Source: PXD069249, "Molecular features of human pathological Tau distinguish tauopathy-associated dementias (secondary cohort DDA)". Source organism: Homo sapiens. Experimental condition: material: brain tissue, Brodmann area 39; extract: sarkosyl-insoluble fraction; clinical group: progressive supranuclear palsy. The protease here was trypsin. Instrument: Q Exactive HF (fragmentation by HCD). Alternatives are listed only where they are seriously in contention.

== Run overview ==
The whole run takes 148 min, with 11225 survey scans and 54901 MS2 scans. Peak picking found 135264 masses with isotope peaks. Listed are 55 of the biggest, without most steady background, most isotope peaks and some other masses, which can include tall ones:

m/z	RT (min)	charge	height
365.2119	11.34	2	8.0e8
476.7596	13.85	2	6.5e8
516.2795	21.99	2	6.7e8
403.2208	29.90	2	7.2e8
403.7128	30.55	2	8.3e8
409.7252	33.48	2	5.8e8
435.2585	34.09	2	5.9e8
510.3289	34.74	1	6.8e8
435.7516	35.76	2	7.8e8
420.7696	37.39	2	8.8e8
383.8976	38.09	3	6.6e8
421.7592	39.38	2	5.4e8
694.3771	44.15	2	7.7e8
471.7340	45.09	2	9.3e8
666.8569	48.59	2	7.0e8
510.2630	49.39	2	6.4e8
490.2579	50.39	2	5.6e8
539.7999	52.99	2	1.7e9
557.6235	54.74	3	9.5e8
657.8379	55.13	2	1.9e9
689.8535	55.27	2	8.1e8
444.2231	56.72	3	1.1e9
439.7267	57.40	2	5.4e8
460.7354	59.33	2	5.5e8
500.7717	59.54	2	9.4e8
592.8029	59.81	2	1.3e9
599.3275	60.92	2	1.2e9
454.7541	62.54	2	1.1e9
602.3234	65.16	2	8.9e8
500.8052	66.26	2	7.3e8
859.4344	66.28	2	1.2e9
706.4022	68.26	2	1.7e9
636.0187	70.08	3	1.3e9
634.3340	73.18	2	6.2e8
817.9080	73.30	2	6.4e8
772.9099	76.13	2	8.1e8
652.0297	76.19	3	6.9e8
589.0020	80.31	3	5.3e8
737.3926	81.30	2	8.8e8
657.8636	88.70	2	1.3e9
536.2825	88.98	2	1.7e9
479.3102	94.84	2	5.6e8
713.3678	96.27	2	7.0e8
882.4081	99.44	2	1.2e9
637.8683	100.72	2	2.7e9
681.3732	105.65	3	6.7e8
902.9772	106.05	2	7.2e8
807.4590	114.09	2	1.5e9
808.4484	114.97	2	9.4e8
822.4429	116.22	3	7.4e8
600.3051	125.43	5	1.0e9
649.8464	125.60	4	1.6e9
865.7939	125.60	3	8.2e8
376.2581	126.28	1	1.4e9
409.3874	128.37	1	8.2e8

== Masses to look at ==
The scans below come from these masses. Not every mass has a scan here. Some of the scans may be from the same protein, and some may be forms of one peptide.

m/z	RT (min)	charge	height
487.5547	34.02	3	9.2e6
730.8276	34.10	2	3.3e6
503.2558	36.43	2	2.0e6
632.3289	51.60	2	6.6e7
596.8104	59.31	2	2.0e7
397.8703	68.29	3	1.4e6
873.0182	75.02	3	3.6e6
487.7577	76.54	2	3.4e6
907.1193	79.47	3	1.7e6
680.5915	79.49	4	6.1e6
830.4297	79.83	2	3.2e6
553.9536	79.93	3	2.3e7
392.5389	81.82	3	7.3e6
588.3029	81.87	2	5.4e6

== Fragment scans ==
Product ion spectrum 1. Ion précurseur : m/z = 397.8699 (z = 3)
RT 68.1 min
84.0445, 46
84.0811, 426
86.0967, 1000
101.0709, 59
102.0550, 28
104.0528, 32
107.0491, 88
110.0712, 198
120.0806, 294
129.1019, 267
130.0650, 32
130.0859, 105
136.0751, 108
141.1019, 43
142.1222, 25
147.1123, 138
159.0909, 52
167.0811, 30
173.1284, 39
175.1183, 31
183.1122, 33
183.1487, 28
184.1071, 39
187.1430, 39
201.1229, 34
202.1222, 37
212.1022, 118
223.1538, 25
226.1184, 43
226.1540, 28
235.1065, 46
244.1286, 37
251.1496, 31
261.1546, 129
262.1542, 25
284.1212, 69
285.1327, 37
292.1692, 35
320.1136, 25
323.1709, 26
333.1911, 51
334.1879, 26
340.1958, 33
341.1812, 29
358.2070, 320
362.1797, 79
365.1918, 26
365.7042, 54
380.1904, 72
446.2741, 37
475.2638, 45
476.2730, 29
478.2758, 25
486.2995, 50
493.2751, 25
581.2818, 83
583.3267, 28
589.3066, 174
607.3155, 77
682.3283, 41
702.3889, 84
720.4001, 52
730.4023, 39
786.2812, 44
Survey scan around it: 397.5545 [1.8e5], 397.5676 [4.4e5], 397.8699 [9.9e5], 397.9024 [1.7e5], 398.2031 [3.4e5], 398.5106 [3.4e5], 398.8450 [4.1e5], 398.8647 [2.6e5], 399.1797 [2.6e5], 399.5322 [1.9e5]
Candidate: M(+15.99)NTVFHIWK (0.99)
Protein: Protein NipSnap homolog 3A (NIPSNAP3A, Q9UFN0)
Marked peaks: imm(L/I) = 86.0967, imm(K-NH3) = 84.0811, imm(F) = 120.0806, y1-H2O = 129.1019, imm(H) = 110.0712, y1 = 147.1123, y1-NH3 = 130.0859, y5++ = 365.7042, imm(W) = 159.0909, y2 = 333.1911, b6-CH4SO = 682.3283, y5 = 730.4023, y3 = 446.2741, y4++ = 292.1692, imm(M) = 104.0528

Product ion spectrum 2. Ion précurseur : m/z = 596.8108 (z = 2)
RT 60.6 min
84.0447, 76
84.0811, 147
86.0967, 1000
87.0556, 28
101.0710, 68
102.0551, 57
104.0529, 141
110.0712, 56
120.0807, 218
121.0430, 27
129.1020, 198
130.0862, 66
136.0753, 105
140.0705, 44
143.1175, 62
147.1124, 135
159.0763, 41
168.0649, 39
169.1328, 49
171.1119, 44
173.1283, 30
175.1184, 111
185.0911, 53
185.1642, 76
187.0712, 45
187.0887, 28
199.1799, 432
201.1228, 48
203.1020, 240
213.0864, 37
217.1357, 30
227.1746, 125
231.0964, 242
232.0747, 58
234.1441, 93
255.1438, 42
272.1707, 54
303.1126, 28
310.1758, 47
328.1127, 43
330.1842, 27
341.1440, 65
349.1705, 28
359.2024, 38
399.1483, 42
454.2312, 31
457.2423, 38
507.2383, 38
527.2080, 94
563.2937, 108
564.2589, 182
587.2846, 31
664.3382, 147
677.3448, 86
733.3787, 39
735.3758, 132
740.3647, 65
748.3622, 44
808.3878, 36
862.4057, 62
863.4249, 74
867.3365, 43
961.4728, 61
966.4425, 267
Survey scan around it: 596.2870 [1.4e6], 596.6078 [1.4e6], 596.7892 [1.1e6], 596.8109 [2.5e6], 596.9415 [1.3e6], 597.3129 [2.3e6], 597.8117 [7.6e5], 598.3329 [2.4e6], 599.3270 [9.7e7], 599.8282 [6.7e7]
Candidate: LICQATGFSPR (0.99)
Protein: Immunoglobulin heavy constant mu (IGHM, P01871) (or a close relative)
Marked peaks: imm(L/I) = 86.0967, a2 = 199.1799, y9 = 966.4425, imm(F) = 120.0807, y6 = 664.3382, y7 = 735.3758, b2 = 227.1746, y1 = 175.1184, y5 = 563.2937, imm(Q-NH3) = 84.0447, imm(Q) = 101.0710, internal-CQ = 232.0747, y2 = 272.1707, internal-SP = 185.0911, y2-NH3 = 255.1438, internal-TG = 159.0763, y3 = 359.2024, internal-CQA = 303.1126, b3 = 330.1842

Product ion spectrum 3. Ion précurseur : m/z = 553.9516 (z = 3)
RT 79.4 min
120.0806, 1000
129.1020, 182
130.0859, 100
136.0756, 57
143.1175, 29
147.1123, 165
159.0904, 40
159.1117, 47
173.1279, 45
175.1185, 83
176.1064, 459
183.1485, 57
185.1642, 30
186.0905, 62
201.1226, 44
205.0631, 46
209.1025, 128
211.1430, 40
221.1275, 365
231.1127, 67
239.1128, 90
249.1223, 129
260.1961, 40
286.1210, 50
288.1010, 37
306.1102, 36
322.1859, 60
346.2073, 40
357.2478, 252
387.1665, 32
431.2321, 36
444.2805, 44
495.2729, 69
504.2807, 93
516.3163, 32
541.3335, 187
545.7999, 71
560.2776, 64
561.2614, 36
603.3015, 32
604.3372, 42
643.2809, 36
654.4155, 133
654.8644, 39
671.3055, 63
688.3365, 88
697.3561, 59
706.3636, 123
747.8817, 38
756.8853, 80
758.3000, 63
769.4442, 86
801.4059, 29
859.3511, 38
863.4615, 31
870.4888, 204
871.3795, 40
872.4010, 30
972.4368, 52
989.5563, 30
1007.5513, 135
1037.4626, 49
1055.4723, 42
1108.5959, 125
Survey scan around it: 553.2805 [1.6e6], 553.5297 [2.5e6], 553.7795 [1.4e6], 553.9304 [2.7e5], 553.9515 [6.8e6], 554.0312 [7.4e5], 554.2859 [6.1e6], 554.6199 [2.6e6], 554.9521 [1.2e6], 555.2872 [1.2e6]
Candidate: FTCTVTHTDLPSPLK (0.99)
Protein: Immunoglobulin heavy constant mu (IGHM, P01871) (or a close relative)
Marked peaks: imm(F) = 120.0806, a2 = 221.1275, y3 = 357.2478, y8 = 870.4888, y5 = 541.3335, y1-H2O = 129.1020, y1 = 147.1123, y9 = 1007.5513, y6 = 654.4155, b2 = 249.1223, y10 = 1108.5959, y13++ = 706.3636, y1-NH3 = 130.0859, y9++ = 504.2807, internal-TH = 239.1128, y7 = 769.4442, y14++ = 756.8853, y10-H2O++ = 545.7999, y9-H2O++ = 495.2729, b2-H2O = 231.1127, y13-H2O++ = 697.3561, internal-LP-CO = 183.1485, internal-TC = 205.0631, internal-TV-CO = 173.1279, y4 = 444.2805, internal-TV = 201.1226, y11++ = 604.3372, internal-LP = 211.1430, y2 = 260.1961, y12++ = 654.8644, y14-H2O++ = 747.8817, internal-TCT-H2O = 288.1010, internal-TCT = 306.1102

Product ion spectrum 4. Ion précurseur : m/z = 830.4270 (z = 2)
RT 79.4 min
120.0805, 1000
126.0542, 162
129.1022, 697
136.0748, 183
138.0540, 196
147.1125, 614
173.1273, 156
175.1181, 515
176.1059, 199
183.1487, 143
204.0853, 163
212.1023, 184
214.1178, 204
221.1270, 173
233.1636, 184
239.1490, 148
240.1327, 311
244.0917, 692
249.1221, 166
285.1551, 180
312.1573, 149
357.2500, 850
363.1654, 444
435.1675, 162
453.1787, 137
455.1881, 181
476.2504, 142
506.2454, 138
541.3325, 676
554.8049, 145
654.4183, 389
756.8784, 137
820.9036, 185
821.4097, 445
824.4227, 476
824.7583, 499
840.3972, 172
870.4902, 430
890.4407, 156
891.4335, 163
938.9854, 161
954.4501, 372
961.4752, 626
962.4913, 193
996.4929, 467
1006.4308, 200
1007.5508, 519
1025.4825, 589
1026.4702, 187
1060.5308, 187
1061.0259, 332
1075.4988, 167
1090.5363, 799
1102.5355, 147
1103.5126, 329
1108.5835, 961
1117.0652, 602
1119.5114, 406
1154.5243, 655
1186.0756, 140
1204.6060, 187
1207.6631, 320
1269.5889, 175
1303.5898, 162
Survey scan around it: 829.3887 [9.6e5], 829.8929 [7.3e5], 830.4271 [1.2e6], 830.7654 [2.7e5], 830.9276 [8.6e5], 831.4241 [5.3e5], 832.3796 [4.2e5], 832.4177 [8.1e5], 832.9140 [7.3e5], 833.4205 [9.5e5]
The same neutral mass as scan 3, in a different charge state and at about the same time. Recurring here: scan 3's y1, y3, y5, y6, y8, y9, y10 and y14++.
Candidate: FTCTVTHTDLPSPLK (0.99)
Protein: Immunoglobulin heavy constant mu (IGHM, P01871) (or a close relative)
Marked peaks: imm(F) = 120.0805, y10 = 1108.5835, y3 = 357.2500, y1-H2O = 129.1022, y5 = 541.3325, y1 = 147.1125, y9 = 1007.5508, precursor-H2O++ = 821.4097, y8 = 870.4902, b10 = 1119.5114, y6 = 654.4183, y11 = 1207.6631, b9 = 1006.4308, internal-THTD = 455.1881, a2 = 221.1270, b2 = 249.1221, b12 = 1303.5898, b4-H2O = 435.1675, y10++ = 554.8049, y14++ = 756.8784, b4 = 453.1787
Probable co-eluting peptide: AGDFLEANYM(+15.99)NLQR [z=2] - y1 = 175.1181, b3 = 244.0917, y6 = 840.3972, y8 = 1025.4825, y9 = 1154.5243

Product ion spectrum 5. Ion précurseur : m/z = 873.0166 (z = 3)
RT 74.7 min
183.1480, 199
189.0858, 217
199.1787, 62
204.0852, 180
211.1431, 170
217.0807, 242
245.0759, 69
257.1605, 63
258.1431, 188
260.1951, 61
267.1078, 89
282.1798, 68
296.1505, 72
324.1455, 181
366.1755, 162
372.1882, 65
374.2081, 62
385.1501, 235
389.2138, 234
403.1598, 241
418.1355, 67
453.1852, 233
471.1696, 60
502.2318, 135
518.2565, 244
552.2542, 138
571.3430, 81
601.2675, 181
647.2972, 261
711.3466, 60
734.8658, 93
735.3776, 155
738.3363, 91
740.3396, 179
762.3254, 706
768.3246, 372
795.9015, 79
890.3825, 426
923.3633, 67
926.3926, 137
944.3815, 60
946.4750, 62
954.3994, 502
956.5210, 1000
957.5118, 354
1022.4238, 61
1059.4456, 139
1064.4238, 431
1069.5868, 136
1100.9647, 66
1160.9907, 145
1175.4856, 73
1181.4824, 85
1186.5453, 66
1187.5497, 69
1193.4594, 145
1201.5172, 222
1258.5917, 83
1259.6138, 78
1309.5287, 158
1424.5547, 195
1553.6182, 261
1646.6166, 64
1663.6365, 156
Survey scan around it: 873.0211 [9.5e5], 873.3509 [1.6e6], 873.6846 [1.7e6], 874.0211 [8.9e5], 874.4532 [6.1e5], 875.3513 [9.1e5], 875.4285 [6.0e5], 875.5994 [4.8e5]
Candidate: DTWVEHWPEEDEC(+71.04)QDEENQK (0.90)
Protein: Complement C3 (C3, P01024)
Marked peaks: y6 = 762.3254, b7 = 954.3994, y8 = 1064.4238, y7 = 890.3825, b6 = 768.3246, b12 = 1553.6182, y5 = 647.2972, y4 = 518.2565, b2 = 217.0807, b3 = 403.1598, b3-H2O = 385.1501, y3 = 389.2138, internal-EHW = 453.1852, a2 = 189.0858, b11 = 1424.5547, y2-NH3 = 258.1431, internal-HW = 324.1455, internal-VEH = 366.1755, b10 = 1309.5287, y13 = 1663.6365, y9 = 1193.4594, internal-WVEH = 552.2542, b4 = 502.2318, internal-EH = 267.1078, internal-HW-CO = 296.1505, internal-ED = 245.0759, internal-C(+71.04)QD = 418.1355, y3-NH3 = 372.1882, y13-NH3 = 1646.6166, y2-H2O = 257.1605, internal-PEED = 471.1696

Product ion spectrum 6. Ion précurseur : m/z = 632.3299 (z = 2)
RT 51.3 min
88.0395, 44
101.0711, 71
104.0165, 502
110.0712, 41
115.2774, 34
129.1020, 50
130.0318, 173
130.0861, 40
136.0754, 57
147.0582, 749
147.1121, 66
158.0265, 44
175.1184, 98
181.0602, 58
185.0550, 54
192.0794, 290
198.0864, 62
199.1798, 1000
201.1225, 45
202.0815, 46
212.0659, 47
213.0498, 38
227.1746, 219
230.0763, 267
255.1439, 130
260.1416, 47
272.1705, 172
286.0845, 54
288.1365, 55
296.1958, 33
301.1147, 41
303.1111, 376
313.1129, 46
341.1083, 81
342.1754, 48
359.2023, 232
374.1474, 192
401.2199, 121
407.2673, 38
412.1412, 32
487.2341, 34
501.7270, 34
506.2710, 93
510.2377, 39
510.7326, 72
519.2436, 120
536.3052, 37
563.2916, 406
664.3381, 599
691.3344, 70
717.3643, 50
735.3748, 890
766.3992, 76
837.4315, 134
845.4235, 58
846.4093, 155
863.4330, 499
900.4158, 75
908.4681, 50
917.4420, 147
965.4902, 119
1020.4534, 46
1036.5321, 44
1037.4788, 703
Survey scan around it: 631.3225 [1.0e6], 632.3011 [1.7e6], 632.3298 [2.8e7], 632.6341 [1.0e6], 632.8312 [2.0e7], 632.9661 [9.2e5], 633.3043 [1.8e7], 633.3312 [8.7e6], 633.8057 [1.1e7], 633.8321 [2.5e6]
Compared with scan 2, this peptide measures about 71.04 Da heavier. Shared peaks include scan 2's b2, y1, y2, y3, y5, y6 and y7. Shifted by that mass: scan 2's b3 to 401.2199, y9 to 1037.4788.
Candidate: LIC(+71.04)QATGFSPR (0.90)
Protein: Immunoglobulin heavy constant mu (IGHM, P01871) (or a close relative)
Marked peaks: a2 = 199.1798, y7 = 735.3748, y9 = 1037.4788, y6 = 664.3381, y8 = 863.4330, y5 = 563.2916, internal-C(+71.04)Q = 303.1111, y3 = 359.2023, b2 = 227.1746, internal-C(+71.04)QA = 374.1474, y2 = 272.1705, y8-NH3 = 846.4093, y2-NH3 = 255.1439, b3 = 401.2199, y9++ = 519.2436, y1 = 175.1184, y4 = 506.2710, y9-NH3++ = 510.7326, imm(Q) = 101.0711, y8-H2O = 845.4235, internal-IC(+71.04) = 288.1365, y7-H2O = 717.3643, y3-NH3 = 342.1754, internal-IC(+71.04)-CO = 260.1416, y9-NH3 = 1020.4534, y9-H2O++ = 510.2377, internal-IC(+71.04)QA = 487.2341

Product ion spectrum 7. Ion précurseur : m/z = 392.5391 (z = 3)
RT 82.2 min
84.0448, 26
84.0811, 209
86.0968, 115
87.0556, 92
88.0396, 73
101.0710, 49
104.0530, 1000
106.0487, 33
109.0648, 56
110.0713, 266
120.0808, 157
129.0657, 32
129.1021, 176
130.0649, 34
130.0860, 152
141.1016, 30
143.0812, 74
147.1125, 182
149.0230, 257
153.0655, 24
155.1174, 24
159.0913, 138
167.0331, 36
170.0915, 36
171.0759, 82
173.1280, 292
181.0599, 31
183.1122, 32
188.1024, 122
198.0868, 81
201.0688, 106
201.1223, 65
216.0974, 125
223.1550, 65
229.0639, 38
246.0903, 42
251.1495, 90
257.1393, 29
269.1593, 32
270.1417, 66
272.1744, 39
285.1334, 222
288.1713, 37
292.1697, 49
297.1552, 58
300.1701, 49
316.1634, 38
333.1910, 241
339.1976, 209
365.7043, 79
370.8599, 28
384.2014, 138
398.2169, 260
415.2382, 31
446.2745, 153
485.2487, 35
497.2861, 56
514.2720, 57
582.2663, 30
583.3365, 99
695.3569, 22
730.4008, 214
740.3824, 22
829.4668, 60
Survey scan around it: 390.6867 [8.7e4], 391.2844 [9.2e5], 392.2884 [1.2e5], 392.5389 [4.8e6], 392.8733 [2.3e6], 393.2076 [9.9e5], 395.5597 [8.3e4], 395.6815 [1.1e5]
Relative to scan 1, this peptide measures about 15.99 Da lighter. Recurring here: scan 1's y1, y2, y3, y4++, y5 and y5++.
Candidate: MNTVFHIWK (0.99)
Protein: Protein NipSnap homolog 3A (NIPSNAP3A, Q9UFN0)
Marked peaks: imm(M) = 104.0530, internal-TV-CO = 173.1280, imm(H) = 110.0713, internal-FHI = 398.2169, y2 = 333.1910, internal-FH = 285.1334, y5 = 730.4008, imm(K-NH3) = 84.0811, y1 = 147.1125, y1-H2O = 129.1021, imm(F) = 120.0808, y3 = 446.2745, y1-NH3 = 130.0860, imm(W) = 159.0913, internal-VFH = 384.2014, internal-NT = 216.0974, internal-NT-CO = 188.1024, imm(L/I) = 86.0968, y4 = 583.3365, imm(N) = 87.0556, internal-HI = 251.1495, internal-NT-H2O = 198.0868, y5++ = 365.7043, internal-TV = 201.1223, internal-HI-CO = 223.1550, y6 = 829.4668, y8-NH3++ = 514.2720, internal-VFHI = 497.2861, y4++ = 292.1697, internal-IW = 300.1701, b2 = 246.0903, internal-IW-CO = 272.1744, y2-NH3 = 316.1634, b2-NH3 = 229.0639, internal-TVFH = 485.2487, internal-TV-H2O = 183.1122, y6++ = 415.2382, internal-FH-CO = 257.1393

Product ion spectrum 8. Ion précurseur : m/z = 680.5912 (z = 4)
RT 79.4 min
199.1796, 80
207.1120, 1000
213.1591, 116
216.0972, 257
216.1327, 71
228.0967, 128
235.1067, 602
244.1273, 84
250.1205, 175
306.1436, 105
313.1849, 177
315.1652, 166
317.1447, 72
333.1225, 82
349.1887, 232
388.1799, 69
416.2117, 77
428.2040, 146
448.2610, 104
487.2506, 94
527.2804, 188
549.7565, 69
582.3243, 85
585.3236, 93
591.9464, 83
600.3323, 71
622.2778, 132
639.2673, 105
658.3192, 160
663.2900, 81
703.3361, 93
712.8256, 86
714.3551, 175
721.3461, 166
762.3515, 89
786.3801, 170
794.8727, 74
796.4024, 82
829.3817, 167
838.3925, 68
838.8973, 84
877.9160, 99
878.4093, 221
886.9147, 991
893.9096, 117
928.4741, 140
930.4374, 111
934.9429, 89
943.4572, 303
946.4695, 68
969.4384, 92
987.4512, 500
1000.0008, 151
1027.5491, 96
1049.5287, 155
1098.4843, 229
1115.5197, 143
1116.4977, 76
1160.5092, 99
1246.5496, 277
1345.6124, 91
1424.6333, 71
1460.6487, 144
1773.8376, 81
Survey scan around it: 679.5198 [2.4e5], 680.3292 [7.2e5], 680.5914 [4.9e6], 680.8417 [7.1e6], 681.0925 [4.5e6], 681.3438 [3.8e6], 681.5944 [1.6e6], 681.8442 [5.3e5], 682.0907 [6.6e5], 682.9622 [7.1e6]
Candidate: YAATSQVLLPSKDVMQGTDEHVVCK (0.99)
Protein: Immunoglobulin heavy constant mu (IGHM, P01871)
Marked peaks: a2 = 207.1120, y16++ = 886.9147, b2 = 235.1067, y9 = 987.4512, y17++ = 943.4572, y11 = 1246.5496, internal-SQ = 216.0972, y3 = 349.1887, y10-NH3 = 1098.4843, y16-NH3++ = 878.4093, internal-PSKDV = 527.2804, internal-PSK = 313.1849, y6 = 714.3551, y2 = 250.1205, y7 = 829.3817, internal-SQV = 315.1652, b7 = 721.3461, internal-PSKDVM = 658.3192, y19++ = 1049.5287, y18++ = 1000.0008, y13 = 1460.6487, y10 = 1115.5197, b6 = 622.2778, internal-VL = 213.1591, y8 = 930.4374, b3 = 306.1436, y4 = 448.2610, y16-H2O++ = 877.9160, b10-NH3 = 1027.5491, b7-H2O = 703.3361, y5 = 585.3236, y9-H2O = 969.4384, y12 = 1345.6124, y17-NH3++ = 934.9429, internal-KD = 244.1273, y15++ M+1 = 838.8973, internal-TSQV = 416.2117, y14++ = 794.8727, internal-TSQ = 317.1447, internal-SK = 216.1327, internal-ATSQ = 388.1799, y15++ = 838.3925

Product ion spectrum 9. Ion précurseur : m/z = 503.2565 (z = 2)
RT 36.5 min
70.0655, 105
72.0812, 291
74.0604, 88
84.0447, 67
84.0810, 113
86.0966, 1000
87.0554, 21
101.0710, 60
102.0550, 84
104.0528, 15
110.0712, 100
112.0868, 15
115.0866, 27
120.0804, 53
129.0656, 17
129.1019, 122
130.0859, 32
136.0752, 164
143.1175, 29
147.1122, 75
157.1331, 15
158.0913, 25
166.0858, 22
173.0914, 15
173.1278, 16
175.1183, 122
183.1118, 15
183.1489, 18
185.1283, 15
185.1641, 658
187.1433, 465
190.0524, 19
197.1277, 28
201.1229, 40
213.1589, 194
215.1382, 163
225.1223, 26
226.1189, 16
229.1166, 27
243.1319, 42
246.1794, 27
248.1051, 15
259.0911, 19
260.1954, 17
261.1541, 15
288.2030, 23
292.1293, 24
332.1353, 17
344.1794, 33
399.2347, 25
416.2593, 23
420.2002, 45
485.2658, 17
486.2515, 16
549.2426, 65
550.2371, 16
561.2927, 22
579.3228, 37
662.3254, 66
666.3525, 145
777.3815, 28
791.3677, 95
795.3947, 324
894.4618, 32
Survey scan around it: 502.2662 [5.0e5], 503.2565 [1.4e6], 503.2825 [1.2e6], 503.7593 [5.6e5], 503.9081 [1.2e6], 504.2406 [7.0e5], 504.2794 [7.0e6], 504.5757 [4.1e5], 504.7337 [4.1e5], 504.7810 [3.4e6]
Candidate: TLEIEAC(+71.04)R (0.75) / other (0.25)
Protein: Neurofilament light polypeptide (NEFL, P07196), if the peptide is right
Marked peaks: imm(L/I) = 86.0966, a2 = 187.1433, b2 = 215.1382, y1 = 175.1183, y6 = 791.3677, a1 = 74.0604, imm(E) = 102.0550, imm(E-H2O) = 84.0447, y5 = 662.3254, y4 = 549.2426, y3 = 420.2002, b3 = 344.1794, b2-H2O = 197.1277, y1-NH3 = 158.0913, y2-NH3 = 332.1353, imm(R-NH3) = 112.0868

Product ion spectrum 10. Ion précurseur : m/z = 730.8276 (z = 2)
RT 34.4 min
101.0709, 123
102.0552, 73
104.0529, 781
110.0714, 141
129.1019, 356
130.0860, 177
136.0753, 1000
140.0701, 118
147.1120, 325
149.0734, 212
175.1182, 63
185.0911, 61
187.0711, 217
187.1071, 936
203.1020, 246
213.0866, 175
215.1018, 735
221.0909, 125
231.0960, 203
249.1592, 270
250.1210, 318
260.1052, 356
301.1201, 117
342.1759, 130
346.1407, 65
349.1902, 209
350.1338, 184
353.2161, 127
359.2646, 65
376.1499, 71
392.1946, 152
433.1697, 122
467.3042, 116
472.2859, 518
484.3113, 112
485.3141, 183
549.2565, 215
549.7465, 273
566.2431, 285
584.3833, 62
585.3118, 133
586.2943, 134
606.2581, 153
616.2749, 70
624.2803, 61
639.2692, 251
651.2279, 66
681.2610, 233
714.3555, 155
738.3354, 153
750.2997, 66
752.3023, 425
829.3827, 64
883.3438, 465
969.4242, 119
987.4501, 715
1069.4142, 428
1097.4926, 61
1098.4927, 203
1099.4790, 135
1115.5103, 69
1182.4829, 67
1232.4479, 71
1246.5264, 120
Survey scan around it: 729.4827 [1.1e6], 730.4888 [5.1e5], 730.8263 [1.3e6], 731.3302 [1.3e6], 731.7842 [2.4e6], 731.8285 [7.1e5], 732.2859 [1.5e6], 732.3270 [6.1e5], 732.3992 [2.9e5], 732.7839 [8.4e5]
Relative to scan 8, this peptide measures about 1258.70 Da lighter. Shared peaks include scan 8's y2, y3, y5, y6, y7, y9 and y10.
Candidate: DVMQGTDEHVVCK (0.99)
Protein: Immunoglobulin heavy constant mu (IGHM, P01871)
Marked peaks: a2 = 187.1071, imm(M) = 104.0529, b2 = 215.1018, y9 = 987.4501, y1-H2O = 129.1019, y1 = 147.1120, y2 = 250.1210, y10-NH3++ = 549.7465, y10-H2O++ = 549.2565, y3 = 349.1902, y10-NH3 = 1098.4927, y1-NH3 = 130.0860, y6 = 714.3555, imm(H) = 110.0714, y5 = 585.3118, imm(Q) = 101.0709, imm(E) = 102.0552, y10 = 1115.5103, b3 = 346.1407, y7 = 829.3827, y10-H2O = 1097.4926

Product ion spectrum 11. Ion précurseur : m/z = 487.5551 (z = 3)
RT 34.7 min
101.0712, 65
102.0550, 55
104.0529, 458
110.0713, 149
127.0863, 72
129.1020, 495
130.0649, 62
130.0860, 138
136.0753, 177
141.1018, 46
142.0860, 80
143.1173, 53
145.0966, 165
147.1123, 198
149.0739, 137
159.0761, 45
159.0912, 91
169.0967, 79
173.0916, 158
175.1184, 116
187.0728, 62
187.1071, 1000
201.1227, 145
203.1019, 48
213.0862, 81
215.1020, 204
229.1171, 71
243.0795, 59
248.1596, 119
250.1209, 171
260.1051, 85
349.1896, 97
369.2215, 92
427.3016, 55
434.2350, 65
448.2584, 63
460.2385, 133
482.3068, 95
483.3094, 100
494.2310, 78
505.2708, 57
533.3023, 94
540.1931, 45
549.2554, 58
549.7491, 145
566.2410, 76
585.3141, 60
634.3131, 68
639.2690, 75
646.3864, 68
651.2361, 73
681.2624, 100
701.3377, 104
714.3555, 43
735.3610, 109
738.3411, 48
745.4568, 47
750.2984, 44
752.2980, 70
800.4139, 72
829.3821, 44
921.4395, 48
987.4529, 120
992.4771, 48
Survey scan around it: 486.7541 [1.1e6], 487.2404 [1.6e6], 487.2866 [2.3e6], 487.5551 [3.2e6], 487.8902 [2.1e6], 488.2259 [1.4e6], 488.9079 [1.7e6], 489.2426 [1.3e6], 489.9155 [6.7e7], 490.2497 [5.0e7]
The same neutral mass as scan 10, at another charge and at about the same time. Recurring here: scan 10's b2, y1, y2, y3, y5, y6, y7 and y9.
Candidate: DVMQGTDEHVVCK (0.99)
Protein: Immunoglobulin heavy constant mu (IGHM, P01871)
Marked peaks: a2 = 187.1071, y1-H2O = 129.1020, imm(M) = 104.0529, b2 = 215.1020, y1 = 147.1123, y2 = 250.1209, imm(H) = 110.0713, y10-NH3++ = 549.7491, y1-NH3 = 130.0860, y9 = 987.4529, y3 = 349.1896, internal-MQ = 260.1051, y9++ = 494.2310, imm(Q) = 101.0712, y4 = 448.2584, y5 = 585.3141, y10-H2O++ = 549.2554, imm(E) = 102.0550, internal-GT = 159.0761, y7 = 829.3821, y6 = 714.3555

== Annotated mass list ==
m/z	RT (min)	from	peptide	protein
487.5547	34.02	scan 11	DVMQGTDEHVVCK	IGHM
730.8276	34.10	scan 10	DVMQGTDEHVVCK	IGHM
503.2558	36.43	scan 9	TLEIEAC(+71.04)R (uncertain)	NEFL, if the peptide is right
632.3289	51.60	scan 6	LIC(+71.04)QATGFSPR	IGHM (or a close relative)
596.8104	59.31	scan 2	LICQATGFSPR	IGHM (or a close relative)
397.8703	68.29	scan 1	M(+15.99)NTVFHIWK	NIPSNAP3A
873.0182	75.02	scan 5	DTWVEHWPEEDEC(+71.04)QDEENQK	C3
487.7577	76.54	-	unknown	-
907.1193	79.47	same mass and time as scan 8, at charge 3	YAATSQVLLPSKDVMQGTDEHVVCK	IGHM
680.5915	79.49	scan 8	YAATSQVLLPSKDVMQGTDEHVVCK	IGHM
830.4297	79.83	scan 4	FTCTVTHTDLPSPLK	IGHM (or a close relative)
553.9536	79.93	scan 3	FTCTVTHTDLPSPLK	IGHM (or a close relative)
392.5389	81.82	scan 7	MNTVFHIWK	NIPSNAP3A
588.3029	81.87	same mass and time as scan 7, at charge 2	MNTVFHIWK	NIPSNAP3A

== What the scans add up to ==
- Scans 2, 3, 4, 6, 8, 10 and 11: 4 peptides of Immunoglobulin heavy constant mu (IGHM, P01871). These scans cover residues 65-89, 132-142 and 301-315 of its 474 residues. 2 of the peptides could also come from a close relative.